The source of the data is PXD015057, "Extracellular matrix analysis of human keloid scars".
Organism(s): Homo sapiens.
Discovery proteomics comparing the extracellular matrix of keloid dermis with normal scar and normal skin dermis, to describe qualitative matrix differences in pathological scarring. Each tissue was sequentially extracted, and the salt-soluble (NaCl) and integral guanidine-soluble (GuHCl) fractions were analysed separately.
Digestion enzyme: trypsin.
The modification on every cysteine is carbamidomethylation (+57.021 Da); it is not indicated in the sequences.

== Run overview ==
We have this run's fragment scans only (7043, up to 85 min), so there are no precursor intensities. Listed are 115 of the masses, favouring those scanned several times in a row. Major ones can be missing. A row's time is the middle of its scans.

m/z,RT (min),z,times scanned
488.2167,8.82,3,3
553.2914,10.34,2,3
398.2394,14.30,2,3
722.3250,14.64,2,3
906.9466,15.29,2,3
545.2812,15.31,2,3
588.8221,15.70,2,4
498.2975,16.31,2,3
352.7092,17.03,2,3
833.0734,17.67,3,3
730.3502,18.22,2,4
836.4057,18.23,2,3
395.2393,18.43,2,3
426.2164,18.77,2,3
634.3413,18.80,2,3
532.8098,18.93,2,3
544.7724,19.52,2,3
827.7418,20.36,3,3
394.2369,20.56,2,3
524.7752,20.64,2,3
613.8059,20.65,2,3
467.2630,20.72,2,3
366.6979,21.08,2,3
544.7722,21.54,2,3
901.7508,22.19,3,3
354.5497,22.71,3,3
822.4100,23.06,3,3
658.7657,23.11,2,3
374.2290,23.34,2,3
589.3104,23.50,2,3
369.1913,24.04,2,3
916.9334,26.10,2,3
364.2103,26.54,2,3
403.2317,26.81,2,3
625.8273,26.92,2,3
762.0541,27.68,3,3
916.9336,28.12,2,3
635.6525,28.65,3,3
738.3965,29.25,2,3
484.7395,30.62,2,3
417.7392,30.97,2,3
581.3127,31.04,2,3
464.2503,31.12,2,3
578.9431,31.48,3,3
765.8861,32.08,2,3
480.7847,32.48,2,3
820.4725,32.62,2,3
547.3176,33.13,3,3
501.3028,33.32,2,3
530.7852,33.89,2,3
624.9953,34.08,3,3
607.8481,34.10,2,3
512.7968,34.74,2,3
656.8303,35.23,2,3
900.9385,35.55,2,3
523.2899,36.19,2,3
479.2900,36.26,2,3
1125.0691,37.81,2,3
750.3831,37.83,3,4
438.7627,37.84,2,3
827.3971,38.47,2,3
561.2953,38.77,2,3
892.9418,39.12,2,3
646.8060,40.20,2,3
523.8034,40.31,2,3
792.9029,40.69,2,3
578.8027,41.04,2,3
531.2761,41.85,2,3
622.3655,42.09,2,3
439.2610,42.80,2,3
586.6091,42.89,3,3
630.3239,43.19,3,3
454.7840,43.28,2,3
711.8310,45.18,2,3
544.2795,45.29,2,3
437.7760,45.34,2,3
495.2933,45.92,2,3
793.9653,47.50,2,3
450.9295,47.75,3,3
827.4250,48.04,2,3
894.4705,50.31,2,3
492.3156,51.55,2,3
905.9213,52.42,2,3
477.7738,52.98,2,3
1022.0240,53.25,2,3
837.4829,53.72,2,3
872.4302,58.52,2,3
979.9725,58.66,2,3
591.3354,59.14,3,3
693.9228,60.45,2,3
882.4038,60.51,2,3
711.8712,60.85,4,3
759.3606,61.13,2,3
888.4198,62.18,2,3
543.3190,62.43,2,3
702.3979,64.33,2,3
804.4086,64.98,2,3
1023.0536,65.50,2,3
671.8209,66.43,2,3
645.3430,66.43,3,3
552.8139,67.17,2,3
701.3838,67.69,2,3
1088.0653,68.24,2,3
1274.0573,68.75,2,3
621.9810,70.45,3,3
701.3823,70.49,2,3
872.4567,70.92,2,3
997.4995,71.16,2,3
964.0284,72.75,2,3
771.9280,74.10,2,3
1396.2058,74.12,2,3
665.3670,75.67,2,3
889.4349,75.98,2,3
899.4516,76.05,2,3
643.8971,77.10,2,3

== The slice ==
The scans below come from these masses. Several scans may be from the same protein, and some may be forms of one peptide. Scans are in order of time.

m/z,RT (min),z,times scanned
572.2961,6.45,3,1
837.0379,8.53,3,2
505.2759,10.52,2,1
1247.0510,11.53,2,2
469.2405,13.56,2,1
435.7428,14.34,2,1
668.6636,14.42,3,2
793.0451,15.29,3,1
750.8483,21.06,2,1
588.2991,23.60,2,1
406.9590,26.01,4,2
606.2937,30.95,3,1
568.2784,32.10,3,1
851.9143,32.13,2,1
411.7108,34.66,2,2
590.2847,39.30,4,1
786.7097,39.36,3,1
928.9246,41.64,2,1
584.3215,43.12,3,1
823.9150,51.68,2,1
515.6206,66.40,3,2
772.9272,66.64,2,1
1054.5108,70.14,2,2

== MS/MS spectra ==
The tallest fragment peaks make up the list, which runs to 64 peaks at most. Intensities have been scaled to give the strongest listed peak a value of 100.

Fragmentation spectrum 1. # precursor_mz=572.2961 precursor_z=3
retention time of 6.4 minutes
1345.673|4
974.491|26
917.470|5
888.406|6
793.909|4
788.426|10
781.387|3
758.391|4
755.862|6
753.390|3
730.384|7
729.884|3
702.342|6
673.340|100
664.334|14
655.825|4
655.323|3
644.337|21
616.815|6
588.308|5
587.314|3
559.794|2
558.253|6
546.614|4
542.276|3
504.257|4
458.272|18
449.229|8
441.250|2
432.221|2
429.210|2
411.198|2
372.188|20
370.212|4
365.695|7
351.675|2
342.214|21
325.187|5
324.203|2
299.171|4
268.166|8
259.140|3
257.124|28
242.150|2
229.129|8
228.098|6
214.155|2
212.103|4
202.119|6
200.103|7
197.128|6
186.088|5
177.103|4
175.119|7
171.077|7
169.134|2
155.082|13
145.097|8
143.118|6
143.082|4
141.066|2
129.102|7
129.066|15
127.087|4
Fragment matches: 673.34 = y11++, 342.21 = a3, 372.19 = internal DKQ, 664.33 = y11-H2O++, 449.23 = y11+++, 229.13 = y2-NH3, 175.12 = y1, 370.21 = b3, 793.91 = y13++, 1345.67 = y11, 242.15 = b2, 214.16 = a2
Peptide: QLQLEDKQEDLEAR
Match probability: 0.35
Other candidates: none found
Protein: Cilia- and flagella-associated protein 100 (CFAP100, Q494V2), if the peptide is right

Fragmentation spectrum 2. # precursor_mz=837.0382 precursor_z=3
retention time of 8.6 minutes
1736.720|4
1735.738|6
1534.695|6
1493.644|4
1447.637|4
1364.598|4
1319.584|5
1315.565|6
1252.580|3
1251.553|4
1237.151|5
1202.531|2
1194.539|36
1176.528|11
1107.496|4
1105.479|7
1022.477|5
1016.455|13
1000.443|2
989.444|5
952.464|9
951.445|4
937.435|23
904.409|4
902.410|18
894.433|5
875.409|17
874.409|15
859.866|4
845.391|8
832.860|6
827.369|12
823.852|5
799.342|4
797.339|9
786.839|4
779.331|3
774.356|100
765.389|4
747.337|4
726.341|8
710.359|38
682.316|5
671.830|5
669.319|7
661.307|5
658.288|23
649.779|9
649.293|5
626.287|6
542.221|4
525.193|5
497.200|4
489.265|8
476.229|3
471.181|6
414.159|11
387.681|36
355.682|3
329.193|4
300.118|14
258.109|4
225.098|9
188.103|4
Fragment matches: 774.36 = y7, 710.36 = y7-CH4SO, 387.68 = y7++, 1194.54 = b14, 937.44 = b11, 658.29 = y13++, 902.41 = y9, 300.12 = internal GEP(ox), 1016.46 = y10, 1176.53 = b14-H2O, 414.16 = internal P(ox)GEN, 649.78 = y13-NH3++, 952.46 = y10-CH4SO, 845.39 = y8, 471.18 = internal P(ox)GENG, 1315.57 = y13, 626.29 = y13-CH4SO++, 1735.74 = b20, 832.86 = b19++, 661.31 = y6, 823.85 = b19-H2O++, 329.19 = y3, 1107.50 = b13, 1493.64 = b17, 859.87 = b20-NH3++, 258.11 = internal P(ox)GS, 542.22 = internal P(ox)GENGA, 786.84 = y16++, 1364.60 = b16, 476.23 = y4, 355.68 = y7-CH4SO++, 1202.53 = y12
Peptide: GDAGPAGPKGEP(ox)GSP(ox)GENGAP(ox)GQM(ox)GPR
Match probability: 0.40
Other candidates: none found
Protein: Collagen alpha-1(I) chain (COL1A1, P02452), if the peptide is right

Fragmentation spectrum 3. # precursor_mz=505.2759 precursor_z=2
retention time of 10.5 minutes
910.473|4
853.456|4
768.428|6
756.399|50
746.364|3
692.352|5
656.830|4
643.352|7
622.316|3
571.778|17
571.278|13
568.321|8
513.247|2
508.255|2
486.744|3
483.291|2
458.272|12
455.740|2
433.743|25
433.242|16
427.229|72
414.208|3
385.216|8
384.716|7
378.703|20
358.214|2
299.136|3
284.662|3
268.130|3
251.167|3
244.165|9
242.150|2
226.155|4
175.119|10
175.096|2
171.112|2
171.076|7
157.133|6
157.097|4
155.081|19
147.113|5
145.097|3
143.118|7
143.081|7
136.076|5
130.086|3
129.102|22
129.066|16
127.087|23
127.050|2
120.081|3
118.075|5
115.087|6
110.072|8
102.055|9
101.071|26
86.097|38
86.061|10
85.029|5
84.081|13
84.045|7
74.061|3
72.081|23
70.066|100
Fragment matches: 70.07 = imm P, 427.23 = y8++, 756.40 = y7, 72.08 = imm V, 129.10 = a2, 378.70 = y7++, 175.12 = y1, 157.10 = b2, 910.47 = y9, 226.16 = a3, 853.46 = y8, 622.32 = b7, 455.74 = y9++
Peptide: VGPVGDPGRR
Match probability: 0.35
Other candidates: none found
Protein: Collagen alpha-1(IX) chain (COL9A1, P20849), if the peptide is right

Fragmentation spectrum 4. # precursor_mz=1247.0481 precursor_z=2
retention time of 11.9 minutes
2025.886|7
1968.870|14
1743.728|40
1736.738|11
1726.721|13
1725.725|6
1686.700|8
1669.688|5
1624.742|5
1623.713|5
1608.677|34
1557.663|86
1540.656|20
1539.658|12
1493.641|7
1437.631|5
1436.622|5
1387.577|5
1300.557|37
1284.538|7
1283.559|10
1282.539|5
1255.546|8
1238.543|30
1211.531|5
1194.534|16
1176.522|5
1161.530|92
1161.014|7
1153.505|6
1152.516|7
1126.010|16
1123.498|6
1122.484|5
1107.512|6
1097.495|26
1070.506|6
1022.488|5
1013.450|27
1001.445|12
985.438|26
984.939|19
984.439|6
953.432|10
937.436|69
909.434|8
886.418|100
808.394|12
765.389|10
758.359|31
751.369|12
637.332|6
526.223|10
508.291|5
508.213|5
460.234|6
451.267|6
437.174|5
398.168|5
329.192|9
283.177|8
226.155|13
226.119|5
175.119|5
Fragment matches: 886.42 = y9, 937.44 = b11, 758.36 = y7, 1238.54 = prec-NH3++, 1540.66 = y16-NH3 13C, 1194.53 = b14, 1726.72 = y18-NH3 13C, 751.37 = b9, 808.39 = b10, 1539.66 = y16-NH3, 526.22 = b7, 953.43 = b22++, 329.19 = y3, 283.18 = internal GPK, 1161.01 = y25++, 1152.52 = y25-NH3++, 1493.64 = b17, 1725.73 = y18-NH3, 984.44 = y20++, 460.23 = y4, 1107.51 = b13, 451.27 = internal PAGPK, 508.21 = b7-H2O, 1282.54 = y13-NH3, 398.17 = b5, 508.29 = internal PAGPKG, 175.12 = y1, 1176.52 = b14-H2O, 226.12 = internal AGP
Peptide: GDAGPAGPKGEP(ox)GSP(ox)GENGAP(ox)GQMGPR
Match probability: 0.40
Other candidates: none found
Protein: Collagen alpha-1(I) chain (COL1A1, P02452), if the peptide is right

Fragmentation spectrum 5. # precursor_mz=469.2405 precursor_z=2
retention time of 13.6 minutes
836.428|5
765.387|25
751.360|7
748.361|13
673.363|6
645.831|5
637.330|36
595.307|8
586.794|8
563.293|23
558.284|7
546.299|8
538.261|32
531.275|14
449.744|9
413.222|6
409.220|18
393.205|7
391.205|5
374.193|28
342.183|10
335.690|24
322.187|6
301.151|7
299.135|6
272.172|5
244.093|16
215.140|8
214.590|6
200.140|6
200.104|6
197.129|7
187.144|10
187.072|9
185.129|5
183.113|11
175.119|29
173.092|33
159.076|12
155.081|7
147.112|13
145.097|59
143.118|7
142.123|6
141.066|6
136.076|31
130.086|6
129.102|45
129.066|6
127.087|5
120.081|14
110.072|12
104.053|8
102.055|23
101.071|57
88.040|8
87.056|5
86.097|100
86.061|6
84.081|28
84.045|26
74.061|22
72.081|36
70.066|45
Fragment matches: 86.10 = imm L/I, 145.10 = a2, 173.09 = b2, 175.12 = y1, 374.19 = y6-H2O++, 84.05 = imm E-H2O, 765.39 = y6, 102.06 = imm E, 74.06 = a1, 409.22 = y3, 120.08 = imm F, 748.36 = y6-NH3, 155.08 = b2-H2O, 87.06 = imm N, 836.43 = y7, 391.21 = y3-H2O
Peptide: TALENFSR
Match probability: 0.85
Other candidates: TALNEFSR, 0.10
The peaks leave doubt about the order of one residue pair.
Protein: Leucine-rich repeat-containing protein 14B (LRRC14B, A6NHZ5)

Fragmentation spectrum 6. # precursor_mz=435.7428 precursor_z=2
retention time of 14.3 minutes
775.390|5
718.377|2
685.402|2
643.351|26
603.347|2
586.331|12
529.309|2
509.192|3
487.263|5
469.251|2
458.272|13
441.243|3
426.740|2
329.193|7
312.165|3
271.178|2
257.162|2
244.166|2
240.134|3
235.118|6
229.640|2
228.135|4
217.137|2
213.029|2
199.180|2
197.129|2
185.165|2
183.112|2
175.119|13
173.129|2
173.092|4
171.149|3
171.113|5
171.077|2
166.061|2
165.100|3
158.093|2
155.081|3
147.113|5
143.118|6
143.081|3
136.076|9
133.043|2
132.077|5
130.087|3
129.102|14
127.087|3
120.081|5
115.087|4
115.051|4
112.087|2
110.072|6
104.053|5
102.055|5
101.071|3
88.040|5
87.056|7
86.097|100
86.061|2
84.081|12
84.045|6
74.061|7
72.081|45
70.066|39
Fragment matches: 70.07 = imm P, 175.12 = y1, 84.08 = imm K-NH3, 74.06 = imm T, 487.26 = y5, 158.09 = y1-NH3, 469.25 = y5-H2O, 426.74 = prec-H2O++, 112.09 = imm R-NH3
Peptide: SPKAPGTGR
Match probability: 0.55
Other candidates: none found
Protein: Methyl-CpG-binding protein 2 (MECP2, P51608), if the peptide is right
Looks chimeric with: NCPHIVVGTPGR, 3+, precursor 436.23. Ions: 329.19 = y3, 509.19 = b4, 586.33 = y6, 685.40 = y7

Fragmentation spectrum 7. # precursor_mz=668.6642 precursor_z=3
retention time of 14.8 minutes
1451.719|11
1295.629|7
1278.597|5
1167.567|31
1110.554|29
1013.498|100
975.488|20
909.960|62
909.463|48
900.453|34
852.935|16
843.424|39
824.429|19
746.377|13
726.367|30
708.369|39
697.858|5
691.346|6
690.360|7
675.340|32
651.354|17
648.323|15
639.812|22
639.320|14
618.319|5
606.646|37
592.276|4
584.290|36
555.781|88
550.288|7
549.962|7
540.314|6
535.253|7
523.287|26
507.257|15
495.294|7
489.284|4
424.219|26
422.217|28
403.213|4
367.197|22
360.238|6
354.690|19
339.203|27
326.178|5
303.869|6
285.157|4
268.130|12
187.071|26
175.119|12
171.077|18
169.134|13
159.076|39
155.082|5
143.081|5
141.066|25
Fragment matches: 1013.50 = y10, 555.78 = y11++, 909.96 = y19++ 13C, 909.46 = y19++, 159.08 = a2, 843.42 = y8, 606.65 = y19+++, 584.29 = y12++, 900.45 = y9, 675.34 = y6, 1167.57 = y12, 726.37 = y15++, 1110.55 = y11, 422.22 = y8++, 187.07 = b2, 523.29 = internal P(ox)GPVGV, 424.22 = internal P(ox)GPVG, 639.81 = y13-NH3++, 367.20 = internal P(ox)GPV, 824.43 = y17++, 171.08 = internal P(ox)G, 852.94 = y18++, 507.26 = y10++, 648.32 = y13++, 639.32 = y13-H2O++, 746.38 = y7, 175.12 = y1, 268.13 = internal P(ox)GP, 1451.72 = y15, 535.25 = b6-H2O, 1295.63 = y13, 691.35 = b8-H2O, 360.24 = y3, 155.08 = internal GP, 1278.60 = y13-NH3, 618.32 = y5, 697.86 = y14++, 143.08 = internal P(ox)G-CO, 489.28 = y4, 592.28 = b7-H2O, 285.16 = internal GVQ
Peptide: GEP(ox)GPVGVQGPP(ox)GPAGEEGKR
Match probability: 0.75
Other candidates: none found
Protein: Collagen alpha-1(I) chain (COL1A1, P02452), if the peptide is right

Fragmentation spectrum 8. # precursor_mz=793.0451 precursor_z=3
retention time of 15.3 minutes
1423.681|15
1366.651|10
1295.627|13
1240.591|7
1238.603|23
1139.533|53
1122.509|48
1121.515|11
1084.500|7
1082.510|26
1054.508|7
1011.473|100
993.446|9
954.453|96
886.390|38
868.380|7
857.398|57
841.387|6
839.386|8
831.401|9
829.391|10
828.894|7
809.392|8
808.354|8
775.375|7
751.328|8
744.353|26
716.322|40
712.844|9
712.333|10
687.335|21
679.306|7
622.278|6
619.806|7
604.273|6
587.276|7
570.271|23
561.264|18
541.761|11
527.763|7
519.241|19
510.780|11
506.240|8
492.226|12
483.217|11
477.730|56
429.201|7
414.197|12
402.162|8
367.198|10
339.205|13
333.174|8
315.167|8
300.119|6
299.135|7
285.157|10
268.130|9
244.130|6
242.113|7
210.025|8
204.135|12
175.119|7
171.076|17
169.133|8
Fragment matches: 1011.47 = y11, 954.45 = y10, 857.40 = y9, 477.73 = y10++, 1139.53 = b13, 1122.51 = b13-NH3, 716.32 = b8, 886.39 = b10, 744.35 = y8, 1082.51 = b12, 1238.60 = b14, 570.27 = b13++, 687.34 = y7, 519.24 = y5, 561.26 = b13-H2O++, 171.08 = internal P(ox)G, 1423.68 = b16, 1295.63 = y14, 204.14 = y2, 492.23 = b11++, 541.76 = b12++, 1121.52 = b13-H2O, 483.22 = b11-H2O++, 712.33 = b16++, 367.20 = internal P(ox)GPV, 285.16 = internal GVQ, 1366.65 = b15, 268.13 = internal P(ox)GP, 831.40 = y18++, 315.17 = y3-H2O, 333.17 = y3, 839.39 = y9-H2O, 506.24 = y11++, 402.16 = b5, 429.20 = y9++, 587.28 = b7, 868.38 = b10-H2O, 619.81 = b14++, 300.12 = internal GEP(ox)
Peptide: GDTGAKGEP(ox)GPVGVQGPP(ox)GPAGEEGK
Match probability: 0.75
Other candidates: none found
Protein: Collagen alpha-1(I) chain (COL1A1, P02452), if the peptide is right

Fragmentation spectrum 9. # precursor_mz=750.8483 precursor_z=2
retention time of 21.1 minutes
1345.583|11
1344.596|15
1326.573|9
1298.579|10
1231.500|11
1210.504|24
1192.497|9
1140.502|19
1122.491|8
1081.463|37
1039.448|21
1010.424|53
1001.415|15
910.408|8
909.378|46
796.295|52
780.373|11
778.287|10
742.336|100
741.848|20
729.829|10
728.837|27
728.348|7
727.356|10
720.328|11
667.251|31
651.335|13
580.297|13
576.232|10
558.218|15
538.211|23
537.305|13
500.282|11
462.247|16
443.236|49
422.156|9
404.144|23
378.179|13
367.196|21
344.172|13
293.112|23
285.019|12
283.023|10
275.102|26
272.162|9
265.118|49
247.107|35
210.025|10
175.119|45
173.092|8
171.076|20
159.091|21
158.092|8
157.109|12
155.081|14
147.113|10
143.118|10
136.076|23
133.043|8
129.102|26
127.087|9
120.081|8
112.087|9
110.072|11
Fragment matches: 742.34 = prec-NH3++, 175.12 = y1, 136.08 = imm Y, 159.09 = imm W, 1039.45 = b8, 741.85 = prec-H2O++, 1140.50 = b9, 462.25 = y3, 1344.60 = y10, 1001.42 = y7, 344.17 = y2-NH3, 157.11 = y1-H2O, 1231.50 = y9, 500.28 = b4, 1298.58 = a10, 112.09 = imm R-NH3, 1326.57 = b10, 1122.49 = b9-H2O, 133.04 = imm C(cam), 910.41 = b7, 158.09 = y1-NH3
Peptide: RLTESYCETWR
Match probability: 0.99
Other candidates: none found
Protein: Collagen alpha-1(XVIII) chain (COL18A1, P39060)

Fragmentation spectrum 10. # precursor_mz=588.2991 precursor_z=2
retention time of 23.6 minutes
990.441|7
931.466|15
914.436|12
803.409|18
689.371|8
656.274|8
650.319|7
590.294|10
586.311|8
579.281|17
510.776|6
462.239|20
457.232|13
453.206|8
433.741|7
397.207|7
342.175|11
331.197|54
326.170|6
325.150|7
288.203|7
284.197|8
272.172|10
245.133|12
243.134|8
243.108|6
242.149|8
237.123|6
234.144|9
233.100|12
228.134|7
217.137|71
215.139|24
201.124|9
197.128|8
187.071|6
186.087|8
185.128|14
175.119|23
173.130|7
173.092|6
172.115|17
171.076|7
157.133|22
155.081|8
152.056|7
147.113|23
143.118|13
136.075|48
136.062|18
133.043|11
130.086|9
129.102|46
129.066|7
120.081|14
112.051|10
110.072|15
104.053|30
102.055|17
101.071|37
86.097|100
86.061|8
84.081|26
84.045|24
Fragment matches: 86.10 = imm L/I, 217.14 = a2, 331.20 = y3, 129.10 = y1-H2O, 101.07 = imm Q, 104.05 = imm M, 84.08 = imm K-NH3, 84.05 = imm Q-NH3, 147.11 = y1, 462.24 = y4, 803.41 = y7, 931.47 = y8, 457.23 = y8-H2O++, 245.13 = b2, 914.44 = y8-NH3, 342.18 = internal QNV, 590.29 = y5, 130.09 = y1-NH3, 234.14 = y2, 689.37 = y6, 586.31 = b5
Peptide: MLQNVQMPSK
Match probability: 0.99
Other candidates: none found
Protein: Dipeptidyl peptidase 4 (DPP4, P27487)

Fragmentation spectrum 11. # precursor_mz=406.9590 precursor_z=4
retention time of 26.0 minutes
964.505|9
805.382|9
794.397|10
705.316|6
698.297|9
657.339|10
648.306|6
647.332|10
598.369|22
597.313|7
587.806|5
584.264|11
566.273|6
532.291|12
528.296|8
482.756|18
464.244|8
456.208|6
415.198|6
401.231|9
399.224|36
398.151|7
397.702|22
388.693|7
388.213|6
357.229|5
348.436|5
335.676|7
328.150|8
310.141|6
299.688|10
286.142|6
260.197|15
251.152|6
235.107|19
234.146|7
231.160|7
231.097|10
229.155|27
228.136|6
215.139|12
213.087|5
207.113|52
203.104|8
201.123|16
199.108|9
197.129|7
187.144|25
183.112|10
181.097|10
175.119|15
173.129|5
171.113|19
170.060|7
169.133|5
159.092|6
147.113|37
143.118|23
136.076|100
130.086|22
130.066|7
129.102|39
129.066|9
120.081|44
Fragment matches: 136.08 = imm Y, 207.11 = a2, 129.10 = y1-H2O, 147.11 = y1, 399.22 = internal EVGL, 143.12 = internal GL-CO, 397.70 = y6++, 130.09 = y1-NH3, 235.11 = b2, 171.11 = internal GL, 482.76 = y8++, 260.20 = y2, 532.29 = y9++, 647.33 = y11++, 231.10 = internal TE, 181.10 = internal PT-H2O, 794.40 = y6, 657.34 = y5, 964.51 = y8, 199.11 = internal PT, 328.15 = internal PTE, 528.30 = y4, 464.24 = y12+++, 203.10 = internal TE-CO, 388.69 = y6-H2O++, 398.15 = internal HEM, 310.14 = internal PTE-H2O, 251.15 = internal LH, 415.20 = b4-H2O, 587.81 = y10-H2O++, 348.44 = y12++++, 213.09 = internal TE-H2O
Peptide: YAPTEVGLHEMHIK
Match probability: 0.99
Other candidates: none found
Protein: Filamin-B (FLNB, O75369)

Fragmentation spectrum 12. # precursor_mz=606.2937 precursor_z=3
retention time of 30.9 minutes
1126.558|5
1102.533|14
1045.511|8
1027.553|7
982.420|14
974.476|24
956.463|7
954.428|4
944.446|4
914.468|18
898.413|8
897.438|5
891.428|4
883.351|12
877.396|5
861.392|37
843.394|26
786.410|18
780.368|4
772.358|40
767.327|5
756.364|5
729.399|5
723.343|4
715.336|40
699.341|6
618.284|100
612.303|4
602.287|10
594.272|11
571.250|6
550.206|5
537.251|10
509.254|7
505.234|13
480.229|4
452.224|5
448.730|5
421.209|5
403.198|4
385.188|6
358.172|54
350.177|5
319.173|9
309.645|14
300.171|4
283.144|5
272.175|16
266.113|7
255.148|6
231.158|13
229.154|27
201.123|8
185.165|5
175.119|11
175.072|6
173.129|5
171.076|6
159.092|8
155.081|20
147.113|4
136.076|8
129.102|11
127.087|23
Fragment matches: 618.28 = y6, 358.17 = y7++, 772.36 = y8, 715.34 = y7, 861.39 = b10, 843.39 = y9, 974.48 = b11, 127.09 = a2, 155.08 = b2, 1102.53 = b13, 309.65 = y6++, 505.23 = y5, 594.27 = b7, 175.12 = y1, 537.25 = b6, 319.17 = y3, 1045.51 = b12, 509.25 = a6, 171.08 = internal P(ox)G, 1126.56 = y12, 612.30 = y13++, 480.23 = internal PPGPM
Peptide: GPPGPMGPP(ox)GLAGPP(ox)GESGR
Match probability: 0.70
Other candidates: none found
Protein: Collagen alpha-1(I) chain (COL1A1, P02452), if the peptide is right

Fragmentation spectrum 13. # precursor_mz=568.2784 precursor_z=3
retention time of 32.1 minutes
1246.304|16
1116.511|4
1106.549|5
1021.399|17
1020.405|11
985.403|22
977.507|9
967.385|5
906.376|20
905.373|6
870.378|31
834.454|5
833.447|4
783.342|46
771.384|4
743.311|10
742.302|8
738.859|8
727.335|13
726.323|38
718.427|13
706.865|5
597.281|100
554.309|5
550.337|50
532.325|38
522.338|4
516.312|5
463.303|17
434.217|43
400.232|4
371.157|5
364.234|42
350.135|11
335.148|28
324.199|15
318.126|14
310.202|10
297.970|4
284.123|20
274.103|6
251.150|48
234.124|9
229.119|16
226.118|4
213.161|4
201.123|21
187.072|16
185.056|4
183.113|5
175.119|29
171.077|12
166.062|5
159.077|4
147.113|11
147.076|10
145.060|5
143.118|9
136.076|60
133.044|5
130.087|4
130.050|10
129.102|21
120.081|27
Fragment matches: 597.28 = y4, 136.08 = imm Y, 550.34 = b5, 251.15 = b2, 783.34 = y6, 434.22 = y3, 364.23 = b3, 726.32 = y5, 532.33 = b5-H2O, 870.38 = y7, 175.12 = y1, 335.15 = y2, 985.40 = y8, 284.12 = internal PAD, 463.30 = b4, 187.07 = internal AD, 324.20 = b6++, 318.13 = y2-NH3, 718.43 = b7, 350.14 = internal GEY, 977.51 = b10, 274.10 = internal ADS, 145.06 = internal SG, 1106.55 = b11, 133.04 = imm C(cam), 371.16 = internal SPAD, 967.39 = y8-H2O, 834.45 = b8 13C, 833.45 = b8, 522.34 = a5, 159.08 = internal AD-CO, 213.16 = internal LV
Peptide: LHLVSPADSGEYVCR
Match probability: 0.99
Other candidates: none found
Protein: Basement membrane-specific heparan sulfate proteoglycan core protein (HSPG2, P98160)

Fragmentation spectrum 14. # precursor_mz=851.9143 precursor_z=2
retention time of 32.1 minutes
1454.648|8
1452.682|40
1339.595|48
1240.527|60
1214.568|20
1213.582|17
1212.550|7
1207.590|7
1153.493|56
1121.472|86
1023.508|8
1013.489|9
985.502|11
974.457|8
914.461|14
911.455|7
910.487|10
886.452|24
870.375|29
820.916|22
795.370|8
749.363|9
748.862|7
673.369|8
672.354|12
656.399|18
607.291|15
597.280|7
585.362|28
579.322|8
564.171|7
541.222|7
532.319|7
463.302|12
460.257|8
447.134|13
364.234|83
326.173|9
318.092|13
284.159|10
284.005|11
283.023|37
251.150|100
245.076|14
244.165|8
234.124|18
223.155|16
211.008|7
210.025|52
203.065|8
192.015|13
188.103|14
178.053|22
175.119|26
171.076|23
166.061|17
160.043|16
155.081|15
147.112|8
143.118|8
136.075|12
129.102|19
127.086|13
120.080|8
Same neutral mass as scan 13, in a different charge state and at about the same time. Shared peaks include that scan's b2, b3, b4, y1, y4 and y7.
Fragment matches: 251.15 = b2, 364.23 = b3, 1240.53 = y11, 1153.49 = y10, 1339.60 = y12, 1452.68 = y13, 870.38 = y7, 175.12 = y1, 223.16 = a2, 136.08 = imm Y, 463.30 = b4, 284.16 = internal VSP, 795.37 = y14++, 532.32 = b5-H2O, 597.28 = y4
Peptide: LHLVSPADSGEYVCR
Match probability: 0.99
Other candidates: none found
Protein: Basement membrane-specific heparan sulfate proteoglycan core protein (HSPG2, P98160)

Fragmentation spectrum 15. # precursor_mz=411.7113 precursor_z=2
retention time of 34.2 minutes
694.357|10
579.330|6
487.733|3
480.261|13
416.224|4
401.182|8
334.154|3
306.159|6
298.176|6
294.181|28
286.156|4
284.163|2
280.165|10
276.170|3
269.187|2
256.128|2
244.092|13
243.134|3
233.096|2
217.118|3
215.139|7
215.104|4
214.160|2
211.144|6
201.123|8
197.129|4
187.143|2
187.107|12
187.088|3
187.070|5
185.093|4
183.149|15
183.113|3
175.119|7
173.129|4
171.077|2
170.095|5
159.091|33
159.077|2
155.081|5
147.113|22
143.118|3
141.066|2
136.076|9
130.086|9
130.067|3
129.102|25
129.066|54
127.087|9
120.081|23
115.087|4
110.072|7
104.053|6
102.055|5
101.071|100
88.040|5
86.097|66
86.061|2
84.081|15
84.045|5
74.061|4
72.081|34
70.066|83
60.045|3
Fragment matches: 101.07 = a2, 129.07 = b2, 72.08 = imm V, 159.09 = imm W, 294.18 = y2, 129.10 = y1-H2O, 120.08 = imm F, 147.11 = y1, 84.08 = imm K-NH3, 244.09 = b3, 480.26 = y3, 187.11 = internal DV-CO, 694.36 = y5, 130.09 = y1-NH3, 401.18 = internal DVW, 579.33 = y4, 306.16 = internal WF-CO, 88.04 = imm D, 187.07 = internal AD, 215.10 = internal DV, 286.16 = internal VW, 276.17 = y2-H2O, 334.15 = internal WF, 159.08 = internal AD-CO
Peptide: GADVWFK
Match probability: 0.99
Other candidates: none found
Protein: Protein S100-A8 (S100A8, P05109)

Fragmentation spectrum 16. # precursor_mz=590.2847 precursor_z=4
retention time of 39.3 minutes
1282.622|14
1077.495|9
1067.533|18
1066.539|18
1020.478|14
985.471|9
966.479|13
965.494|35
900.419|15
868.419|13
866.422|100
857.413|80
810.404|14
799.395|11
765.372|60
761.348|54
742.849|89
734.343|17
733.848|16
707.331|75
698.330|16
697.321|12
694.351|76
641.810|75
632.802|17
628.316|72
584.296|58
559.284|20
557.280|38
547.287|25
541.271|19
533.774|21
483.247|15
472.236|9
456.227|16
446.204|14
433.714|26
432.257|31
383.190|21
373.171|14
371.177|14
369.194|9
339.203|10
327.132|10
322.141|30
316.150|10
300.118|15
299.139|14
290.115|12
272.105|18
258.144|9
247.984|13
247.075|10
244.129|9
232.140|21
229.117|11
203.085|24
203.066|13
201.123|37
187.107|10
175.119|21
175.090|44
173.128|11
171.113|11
Fragment matches: 866.42 = y8, 742.85 = y14++, 707.33 = y13++, 641.81 = y12++, 628.32 = y6, 765.37 = y7, 584.30 = y11++, 761.35 = b8, 175.09 = a2, 557.28 = y5, 201.12 = internal LS, 965.49 = y9, 433.71 = y8++, 203.09 = b2, 175.12 = y1, 533.77 = y10++, 232.14 = y2, 383.19 = y7++, 559.28 = b6, 1067.53 = y10 13C, 1066.54 = y10, 272.11 = b3-H2O, 734.34 = y14-NH3++, 632.80 = y12-H2O++, 733.85 = y14-H2O++, 456.23 = y4, 698.33 = y13-H2O++, 900.42 = y17++, 483.25 = y9++, 373.17 = internal GLSD, 371.18 = b4-H2O, 446.20 = b5, 1282.62 = y12, 203.07 = internal SD, 290.12 = b3, 229.12 = internal DI, 799.40 = y15++, 173.13 = internal LS-CO, 171.11 = internal GL, 187.11 = internal SV, 316.15 = internal LSD, 247.08 = internal MD, 258.14 = internal ASV, 244.13 = internal SVG, 369.19 = y3, 985.47 = y19++
Peptide: MASVGLSDIAMDTTVTHATSHGR
Match probability: 0.99
Other candidates: none found
Protein: Basement membrane-specific heparan sulfate proteoglycan core protein (HSPG2, P98160)
Looks chimeric with: TGYYFDGISR, 2+, precursor 589.78. Ions: 322.14 = b3, 432.26 = y4, 547.29 = y5, 694.35 = y6, 857.41 = y7, 1020.48 = y8, 1077.50 = y9

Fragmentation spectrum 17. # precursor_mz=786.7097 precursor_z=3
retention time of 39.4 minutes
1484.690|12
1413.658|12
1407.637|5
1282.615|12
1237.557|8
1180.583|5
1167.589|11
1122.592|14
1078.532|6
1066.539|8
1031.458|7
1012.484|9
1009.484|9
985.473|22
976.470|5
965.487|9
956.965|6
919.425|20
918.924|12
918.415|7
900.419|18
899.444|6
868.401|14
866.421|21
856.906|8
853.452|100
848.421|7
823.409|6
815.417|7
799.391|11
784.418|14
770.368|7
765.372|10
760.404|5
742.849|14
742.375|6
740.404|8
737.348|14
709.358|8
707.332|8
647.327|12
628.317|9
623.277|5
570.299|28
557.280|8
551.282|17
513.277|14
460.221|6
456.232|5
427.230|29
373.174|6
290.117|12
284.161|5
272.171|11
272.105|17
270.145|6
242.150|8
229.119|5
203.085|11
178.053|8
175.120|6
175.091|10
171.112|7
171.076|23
The same neutral mass as scan 16, in a different charge state and at about the same time. Shared peaks include scan 16's y9, y10, y12, y13++, y14++, y15++, y17++ and y19++.
Fragment matches: 985.47 = y19++, 866.42 = y8, 900.42 = y17++, 272.11 = b3-H2O, 742.85 = y14++, 1413.66 = y13, 290.12 = b3, 1484.69 = y14, 1282.62 = y12, 1167.59 = y11, 203.09 = b2, 799.39 = y15++, 765.37 = y7, 175.09 = a2, 965.49 = y9, 628.32 = y6, 707.33 = y13++, 856.91 = y16++, 557.28 = y5, 1066.54 = y10, 848.42 = y8-H2O, 175.12 = y1, 956.97 = y18++, 373.17 = internal GLSD, 1078.53 = y21++, 456.23 = y4, 976.47 = y19-H2O++
Peptide: MASVGLSDIAMDTTVTHATSHGR
Match probability: 0.99
Other candidates: none found
Protein: Basement membrane-specific heparan sulfate proteoglycan core protein (HSPG2, P98160)

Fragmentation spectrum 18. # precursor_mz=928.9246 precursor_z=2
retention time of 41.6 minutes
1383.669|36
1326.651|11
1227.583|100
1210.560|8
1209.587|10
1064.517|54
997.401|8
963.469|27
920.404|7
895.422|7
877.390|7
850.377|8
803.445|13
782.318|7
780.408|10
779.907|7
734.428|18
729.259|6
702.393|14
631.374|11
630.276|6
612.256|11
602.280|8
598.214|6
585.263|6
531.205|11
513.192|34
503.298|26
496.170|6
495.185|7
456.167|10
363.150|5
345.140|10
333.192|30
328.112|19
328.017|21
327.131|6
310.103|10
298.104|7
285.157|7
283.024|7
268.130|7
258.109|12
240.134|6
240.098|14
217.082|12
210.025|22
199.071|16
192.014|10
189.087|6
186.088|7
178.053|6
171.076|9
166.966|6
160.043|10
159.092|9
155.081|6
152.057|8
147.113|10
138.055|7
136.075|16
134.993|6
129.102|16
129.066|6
Fragment matches: 1227.58 = y10, 1064.52 = y9, 1383.67 = y12, 513.19 = b5-H2O, 333.19 = y2, 963.47 = y8, 503.30 = y4, 328.11 = b3-H2O, 199.07 = b2-H2O, 129.10 = y1-H2O, 136.08 = imm Y, 240.10 = internal EQ-H2O, 702.39 = y6, 803.45 = y7, 217.08 = b2, 258.11 = internal EQ, 1326.65 = y11, 531.21 = b5, 612.26 = b6-H2O, 345.14 = internal SEQ, 147.11 = y1, 159.09 = imm W, 1210.56 = y10-NH3, 602.28 = a6, 285.16 = internal QGV, 186.09 = internal QG, 630.28 = b6, 327.13 = internal SEQ-H2O, 189.09 = a2
Peptide: ESEQGVYTCTAQGIWK
Match probability: 0.99
Other candidates: none found
Protein: Complement C1r subcomponent (C1R, P00736)

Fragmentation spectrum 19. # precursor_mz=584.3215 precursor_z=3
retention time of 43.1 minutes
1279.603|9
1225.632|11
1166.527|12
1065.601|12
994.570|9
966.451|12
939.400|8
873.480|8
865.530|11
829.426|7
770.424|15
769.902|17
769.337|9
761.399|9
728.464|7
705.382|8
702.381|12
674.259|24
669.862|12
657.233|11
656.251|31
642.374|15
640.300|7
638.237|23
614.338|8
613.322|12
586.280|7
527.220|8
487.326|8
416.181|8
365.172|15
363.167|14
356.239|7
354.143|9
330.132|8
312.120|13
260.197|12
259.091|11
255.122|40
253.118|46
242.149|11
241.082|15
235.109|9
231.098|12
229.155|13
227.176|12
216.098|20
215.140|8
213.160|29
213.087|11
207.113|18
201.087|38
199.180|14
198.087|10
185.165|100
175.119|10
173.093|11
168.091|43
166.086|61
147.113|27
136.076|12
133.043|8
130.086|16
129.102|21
Fragment matches: 185.17 = a2, 213.16 = b2, 147.11 = y1, 129.10 = y1-H2O, 769.90 = y13++, 130.09 = y1-NH3, 260.20 = y2, 1065.60 = y9, 613.32 = y10++, 669.86 = y11++, 865.53 = y7, 1225.63 = y10, 994.57 = y8, 705.38 = y12++, 133.04 = imm C(cam), 487.33 = y4, 728.46 = y6
Peptide: LVEALCAEHQINLIK
Match probability: 0.99
Other candidates: none found
Protein: Small ribosomal subunit protein eS12 (RPS12, P25398)

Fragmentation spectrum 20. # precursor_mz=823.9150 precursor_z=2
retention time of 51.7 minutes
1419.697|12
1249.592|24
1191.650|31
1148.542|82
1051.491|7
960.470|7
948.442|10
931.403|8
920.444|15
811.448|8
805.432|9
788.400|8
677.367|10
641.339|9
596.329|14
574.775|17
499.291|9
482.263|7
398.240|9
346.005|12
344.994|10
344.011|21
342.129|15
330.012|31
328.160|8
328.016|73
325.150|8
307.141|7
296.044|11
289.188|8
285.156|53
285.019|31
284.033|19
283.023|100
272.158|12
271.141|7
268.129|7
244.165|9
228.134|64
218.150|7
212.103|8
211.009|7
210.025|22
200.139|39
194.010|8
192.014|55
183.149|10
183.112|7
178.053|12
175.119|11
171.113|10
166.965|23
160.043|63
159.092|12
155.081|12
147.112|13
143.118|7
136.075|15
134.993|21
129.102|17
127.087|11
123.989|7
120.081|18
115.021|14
Fragment matches: 1148.54 = y11, 228.13 = b2, 285.16 = b3, 200.14 = a2, 1249.59 = y12, 129.10 = y1-H2O, 574.78 = y11++, 920.44 = y9, 147.11 = y1, 272.16 = y3-NH3, 1419.70 = y14, 677.37 = y7, 398.24 = b4, 805.43 = y8, 499.29 = b5, 788.40 = y8-NH3, 289.19 = y3, 1051.49 = y10, 482.26 = b5-NH3, 268.13 = b3-NH3, 218.15 = y2
Peptide: NLGLTPMDQGSLMAAK
Match probability: 0.99
Other candidates: none found
Protein: Metalloreductase STEAP4 (STEAP4, Q687X5)

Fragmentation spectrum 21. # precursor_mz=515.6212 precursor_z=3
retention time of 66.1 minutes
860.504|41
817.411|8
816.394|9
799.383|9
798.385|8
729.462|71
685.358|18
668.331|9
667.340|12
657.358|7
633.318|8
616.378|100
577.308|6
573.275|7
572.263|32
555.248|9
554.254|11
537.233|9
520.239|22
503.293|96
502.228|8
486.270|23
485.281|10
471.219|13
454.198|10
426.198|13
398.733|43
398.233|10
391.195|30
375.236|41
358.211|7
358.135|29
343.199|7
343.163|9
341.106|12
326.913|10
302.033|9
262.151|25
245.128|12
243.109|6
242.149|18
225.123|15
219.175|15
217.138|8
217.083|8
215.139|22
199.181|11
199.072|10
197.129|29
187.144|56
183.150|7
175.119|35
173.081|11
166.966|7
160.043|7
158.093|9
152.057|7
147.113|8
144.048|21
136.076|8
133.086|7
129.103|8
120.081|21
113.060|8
Fragment matches: 616.38 = y5, 503.29 = y4, 729.46 = y6, 187.14 = a2, 860.50 = y7, 375.24 = y3, 175.12 = y1, 572.26 = b5, 358.14 = internal QND, 197.13 = b2-H2O, 262.15 = y2, 486.27 = y4-NH3, 215.14 = b2, 242.15 = internal IQ, 685.36 = b6, 471.22 = internal IQND, 245.13 = y2-NH3, 667.34 = b6-H2O, 554.25 = b5-H2O, 485.28 = y4-H2O, 343.16 = internal NDI, 816.39 = b7, 158.09 = y1-NH3, 668.33 = b6-NH3, 799.38 = b7-H2O 13C, 798.39 = b7-H2O, 343.20 = b3, 358.21 = y3-NH3, 657.36 = a6, 243.11 = internal QN
Peptide: TIQNDIMLLQLSR
Match probability: 0.99
Other candidates: none found
Protein: Cathepsin G (CTSG, P08311)

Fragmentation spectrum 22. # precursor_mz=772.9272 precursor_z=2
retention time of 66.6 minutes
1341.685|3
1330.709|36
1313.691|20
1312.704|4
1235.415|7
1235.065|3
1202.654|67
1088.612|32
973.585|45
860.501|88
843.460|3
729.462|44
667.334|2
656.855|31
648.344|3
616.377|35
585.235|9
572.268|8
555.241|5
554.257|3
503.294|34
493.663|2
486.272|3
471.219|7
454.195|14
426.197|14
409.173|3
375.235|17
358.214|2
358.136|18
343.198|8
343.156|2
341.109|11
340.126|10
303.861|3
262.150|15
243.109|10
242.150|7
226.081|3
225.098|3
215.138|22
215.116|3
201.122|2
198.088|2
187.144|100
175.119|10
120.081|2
The same neutral mass as scan 21, in a different charge state. Recurring here: that scan's b5, y1, y2, y3, y4, y5, y6 and y7.
Fragment matches: 187.14 = a2, 860.50 = y7, 1202.65 = y10, 973.59 = y8, 729.46 = y6, 1330.71 = y11, 616.38 = y5, 503.29 = y4, 1088.61 = y9, 656.86 = y11-H2O++, 215.14 = b2, 1313.69 = y11-NH3, 358.14 = internal QND, 375.24 = y3, 262.15 = y2, 243.11 = internal QN, 175.12 = y1, 343.20 = b3, 572.27 = b5, 471.22 = internal IQND, 242.15 = internal IQ, 555.24 = b5-NH3, 1312.70 = y11-H2O, 486.27 = internal MLLQ, 554.26 = b5-H2O, 667.33 = b6-H2O, 358.21 = internal IML, 201.12 = internal LS
Peptide: TIQNDIMLLQLSR
Match probability: 0.99
Other candidates: none found
Protein: Cathepsin G (CTSG, P08311)

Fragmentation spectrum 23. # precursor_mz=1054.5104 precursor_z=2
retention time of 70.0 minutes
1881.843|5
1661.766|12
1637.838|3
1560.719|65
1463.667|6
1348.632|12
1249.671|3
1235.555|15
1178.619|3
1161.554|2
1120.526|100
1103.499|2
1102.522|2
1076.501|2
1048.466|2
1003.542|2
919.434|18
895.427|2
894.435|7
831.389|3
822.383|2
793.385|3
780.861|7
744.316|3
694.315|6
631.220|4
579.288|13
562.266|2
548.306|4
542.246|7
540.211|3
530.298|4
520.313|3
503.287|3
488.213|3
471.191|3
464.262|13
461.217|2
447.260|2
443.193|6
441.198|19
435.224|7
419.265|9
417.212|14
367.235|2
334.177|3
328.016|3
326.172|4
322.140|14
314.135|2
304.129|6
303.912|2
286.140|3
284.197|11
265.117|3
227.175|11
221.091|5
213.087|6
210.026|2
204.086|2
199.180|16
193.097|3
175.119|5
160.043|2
Fragment matches: 1120.53 = y10, 1560.72 = y14, 441.20 = internal PDLD, 199.18 = a2, 1235.56 = y11, 322.14 = internal GYT, 464.26 = y4, 579.29 = y5, 1661.77 = y15, 1348.63 = y12, 284.20 = b3, 227.18 = b2, 419.27 = a4, 435.22 = internal IGYT, 542.25 = internal PETVD, 780.86 = y14++, 894.44 = y8, 213.09 = internal PD, 694.32 = y6, 304.13 = internal GYT-H2O, 1463.67 = y13, 175.12 = y1, 221.09 = internal GY, 1881.84 = y17, 530.30 = b5-H2O, 326.17 = internal PDL, 548.31 = b5, 793.39 = y7, 334.18 = internal IGY, 520.31 = a5, 265.12 = internal YT, 193.10 = internal GY-CO, 831.39 = y15++, 562.27 = y5-NH3, 447.26 = b4, 822.38 = y15-H2O++, 314.14 = internal TPD, 1103.50 = y10-NH3, 1102.52 = y10-H2O
Peptide: IIGYTPDLDPETVDDAFAR
Match probability: 0.99
Other candidates: none found
Protein: 72 kDa type IV collagenase (MMP2, P08253)

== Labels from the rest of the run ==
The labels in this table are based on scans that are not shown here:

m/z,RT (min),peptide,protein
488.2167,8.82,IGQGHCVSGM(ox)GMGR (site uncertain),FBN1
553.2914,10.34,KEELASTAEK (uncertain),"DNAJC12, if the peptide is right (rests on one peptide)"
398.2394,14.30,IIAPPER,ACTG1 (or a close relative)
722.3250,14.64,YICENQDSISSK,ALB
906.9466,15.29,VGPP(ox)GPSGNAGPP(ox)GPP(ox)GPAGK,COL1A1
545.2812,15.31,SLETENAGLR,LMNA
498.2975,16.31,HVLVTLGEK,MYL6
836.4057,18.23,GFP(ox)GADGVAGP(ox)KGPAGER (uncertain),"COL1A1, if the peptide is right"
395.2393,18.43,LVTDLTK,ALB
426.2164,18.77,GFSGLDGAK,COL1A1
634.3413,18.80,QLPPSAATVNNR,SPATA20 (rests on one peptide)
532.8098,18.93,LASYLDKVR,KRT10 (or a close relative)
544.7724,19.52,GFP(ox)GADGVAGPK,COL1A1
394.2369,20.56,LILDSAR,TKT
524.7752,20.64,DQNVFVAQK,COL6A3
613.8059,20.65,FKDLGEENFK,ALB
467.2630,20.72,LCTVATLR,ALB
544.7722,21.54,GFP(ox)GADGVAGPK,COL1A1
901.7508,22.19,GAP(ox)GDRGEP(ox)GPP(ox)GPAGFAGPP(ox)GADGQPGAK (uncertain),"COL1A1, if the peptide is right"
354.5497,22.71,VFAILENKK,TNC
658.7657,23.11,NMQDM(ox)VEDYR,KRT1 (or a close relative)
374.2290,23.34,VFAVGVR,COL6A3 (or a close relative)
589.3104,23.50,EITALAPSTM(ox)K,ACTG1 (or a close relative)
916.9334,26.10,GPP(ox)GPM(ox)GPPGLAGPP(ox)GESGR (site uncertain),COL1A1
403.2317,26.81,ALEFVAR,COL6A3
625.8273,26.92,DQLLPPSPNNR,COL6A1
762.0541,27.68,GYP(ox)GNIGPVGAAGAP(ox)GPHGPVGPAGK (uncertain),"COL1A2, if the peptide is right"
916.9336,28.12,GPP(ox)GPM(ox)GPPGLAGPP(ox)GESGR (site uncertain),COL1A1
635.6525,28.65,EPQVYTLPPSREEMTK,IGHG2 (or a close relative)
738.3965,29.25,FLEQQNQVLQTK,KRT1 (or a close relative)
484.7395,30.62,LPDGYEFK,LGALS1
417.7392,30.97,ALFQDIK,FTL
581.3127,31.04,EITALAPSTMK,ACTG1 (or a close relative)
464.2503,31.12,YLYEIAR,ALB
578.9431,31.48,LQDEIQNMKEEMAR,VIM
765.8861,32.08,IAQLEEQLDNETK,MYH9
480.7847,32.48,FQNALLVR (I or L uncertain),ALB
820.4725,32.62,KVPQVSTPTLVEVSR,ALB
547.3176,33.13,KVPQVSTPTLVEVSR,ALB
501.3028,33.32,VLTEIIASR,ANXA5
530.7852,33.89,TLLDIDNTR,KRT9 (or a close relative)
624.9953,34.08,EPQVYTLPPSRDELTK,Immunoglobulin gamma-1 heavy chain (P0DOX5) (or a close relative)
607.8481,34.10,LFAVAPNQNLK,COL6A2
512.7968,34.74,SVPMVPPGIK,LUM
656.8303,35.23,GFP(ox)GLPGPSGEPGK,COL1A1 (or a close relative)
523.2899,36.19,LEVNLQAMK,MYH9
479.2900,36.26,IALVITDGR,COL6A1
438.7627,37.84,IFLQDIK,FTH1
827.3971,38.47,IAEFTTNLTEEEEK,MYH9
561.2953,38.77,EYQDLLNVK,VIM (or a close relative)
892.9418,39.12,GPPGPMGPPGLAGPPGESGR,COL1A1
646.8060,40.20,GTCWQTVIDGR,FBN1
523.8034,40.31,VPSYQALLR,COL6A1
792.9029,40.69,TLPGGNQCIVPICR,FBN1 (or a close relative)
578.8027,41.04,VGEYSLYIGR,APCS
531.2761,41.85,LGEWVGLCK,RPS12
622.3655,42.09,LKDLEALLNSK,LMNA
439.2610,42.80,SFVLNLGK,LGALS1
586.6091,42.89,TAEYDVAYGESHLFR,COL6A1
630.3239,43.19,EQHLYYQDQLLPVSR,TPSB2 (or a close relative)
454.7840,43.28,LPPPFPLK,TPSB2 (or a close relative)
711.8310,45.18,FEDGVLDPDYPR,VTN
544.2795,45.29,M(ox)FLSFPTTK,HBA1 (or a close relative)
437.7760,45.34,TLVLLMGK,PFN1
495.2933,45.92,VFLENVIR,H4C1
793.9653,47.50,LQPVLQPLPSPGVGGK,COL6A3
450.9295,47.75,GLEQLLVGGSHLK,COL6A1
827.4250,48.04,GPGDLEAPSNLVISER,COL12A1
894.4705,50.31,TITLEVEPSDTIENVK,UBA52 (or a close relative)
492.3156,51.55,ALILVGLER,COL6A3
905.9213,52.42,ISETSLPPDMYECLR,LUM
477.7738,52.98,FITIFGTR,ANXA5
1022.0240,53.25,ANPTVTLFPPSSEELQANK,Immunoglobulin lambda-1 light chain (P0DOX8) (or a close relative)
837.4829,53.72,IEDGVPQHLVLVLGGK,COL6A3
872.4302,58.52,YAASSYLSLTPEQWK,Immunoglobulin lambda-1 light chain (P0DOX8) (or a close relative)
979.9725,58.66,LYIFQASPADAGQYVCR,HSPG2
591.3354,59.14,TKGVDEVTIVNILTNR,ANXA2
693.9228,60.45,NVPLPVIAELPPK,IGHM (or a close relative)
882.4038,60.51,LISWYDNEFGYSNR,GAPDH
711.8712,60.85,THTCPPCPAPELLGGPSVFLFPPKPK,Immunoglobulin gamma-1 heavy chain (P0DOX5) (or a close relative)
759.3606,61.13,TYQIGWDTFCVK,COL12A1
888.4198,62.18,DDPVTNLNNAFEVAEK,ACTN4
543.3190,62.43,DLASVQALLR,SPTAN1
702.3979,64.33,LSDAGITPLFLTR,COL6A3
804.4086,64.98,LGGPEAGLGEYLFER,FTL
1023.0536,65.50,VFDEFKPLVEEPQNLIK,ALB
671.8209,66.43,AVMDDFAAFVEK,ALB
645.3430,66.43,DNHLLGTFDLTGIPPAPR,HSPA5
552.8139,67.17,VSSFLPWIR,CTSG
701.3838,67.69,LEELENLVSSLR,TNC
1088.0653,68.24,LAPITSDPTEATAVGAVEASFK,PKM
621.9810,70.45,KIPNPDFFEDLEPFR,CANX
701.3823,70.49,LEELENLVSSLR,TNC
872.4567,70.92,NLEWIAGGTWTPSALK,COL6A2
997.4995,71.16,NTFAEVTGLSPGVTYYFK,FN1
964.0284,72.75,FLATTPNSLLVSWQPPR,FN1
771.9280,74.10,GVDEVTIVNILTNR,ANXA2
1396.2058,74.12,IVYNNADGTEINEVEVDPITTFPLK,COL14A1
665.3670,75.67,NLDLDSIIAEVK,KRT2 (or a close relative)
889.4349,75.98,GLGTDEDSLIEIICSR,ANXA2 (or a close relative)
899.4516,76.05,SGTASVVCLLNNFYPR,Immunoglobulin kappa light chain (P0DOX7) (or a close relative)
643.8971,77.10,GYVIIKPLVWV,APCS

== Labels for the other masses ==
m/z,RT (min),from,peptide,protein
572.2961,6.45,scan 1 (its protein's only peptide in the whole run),QLQLEDKQEDLEAR (only a guess),"CFAP100, if the peptide is right (rests on one peptide)"
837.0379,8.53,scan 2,GDAGPAGPKGEP(ox)GSP(ox)GENGAP(ox)GQM(ox)GPR (only a guess),"COL1A1, if the peptide is right"
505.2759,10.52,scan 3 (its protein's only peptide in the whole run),VGPVGDPGRR (only a guess),"COL9A1, if the peptide is right (rests on one peptide)"
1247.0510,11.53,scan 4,GDAGPAGPKGEP(ox)GSP(ox)GENGAP(ox)GQMGPR (only a guess),"COL1A1, if the peptide is right"
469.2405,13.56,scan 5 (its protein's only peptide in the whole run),TALENFSR,LRRC14B (rests on one peptide)
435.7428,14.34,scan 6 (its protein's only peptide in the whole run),SPKAPGTGR (uncertain),"MECP2, if the peptide is right (rests on one peptide)"
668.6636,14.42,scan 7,GEP(ox)GPVGVQGPP(ox)GPAGEEGKR (uncertain),"COL1A1, if the peptide is right"
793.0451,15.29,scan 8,GDTGAKGEP(ox)GPVGVQGPP(ox)GPAGEEGK (uncertain),"COL1A1, if the peptide is right"
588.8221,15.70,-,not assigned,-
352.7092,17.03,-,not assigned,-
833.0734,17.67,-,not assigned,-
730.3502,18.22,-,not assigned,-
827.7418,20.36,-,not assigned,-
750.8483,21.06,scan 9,RLTESYCETWR,COL18A1
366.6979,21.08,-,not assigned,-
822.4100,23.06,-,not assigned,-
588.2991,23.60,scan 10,MLQNVQMPSK,DPP4
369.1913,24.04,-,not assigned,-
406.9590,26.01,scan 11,YAPTEVGLHEMHIK,FLNB
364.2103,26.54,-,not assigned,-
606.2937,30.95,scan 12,GPPGPMGPP(ox)GLAGPP(ox)GESGR (uncertain),"COL1A1, if the peptide is right"
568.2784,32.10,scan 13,LHLVSPADSGEYVCR,HSPG2
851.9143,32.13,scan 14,LHLVSPADSGEYVCR,HSPG2
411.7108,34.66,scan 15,GADVWFK,S100A8
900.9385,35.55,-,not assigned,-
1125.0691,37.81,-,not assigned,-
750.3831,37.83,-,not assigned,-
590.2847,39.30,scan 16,MASVGLSDIAMDTTVTHATSHGR,HSPG2
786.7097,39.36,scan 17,MASVGLSDIAMDTTVTHATSHGR,HSPG2
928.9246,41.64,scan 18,ESEQGVYTCTAQGIWK,C1R
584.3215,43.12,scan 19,LVEALCAEHQINLIK,RPS12
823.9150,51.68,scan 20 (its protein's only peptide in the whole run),NLGLTPMDQGSLMAAK,STEAP4 (rests on one peptide)
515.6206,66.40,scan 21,TIQNDIMLLQLSR,CTSG
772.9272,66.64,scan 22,TIQNDIMLLQLSR,CTSG
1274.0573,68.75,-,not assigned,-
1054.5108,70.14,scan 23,IIGYTPDLDPETVDDAFAR,MMP2

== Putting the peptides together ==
- Scans 13, 14, 16 and 17: 2 peptides of Basement membrane-specific heparan sulfate proteoglycan core protein (HSPG2, P98160). These scans cover residues 702-724 and 2978-2992 of its 4391 residues.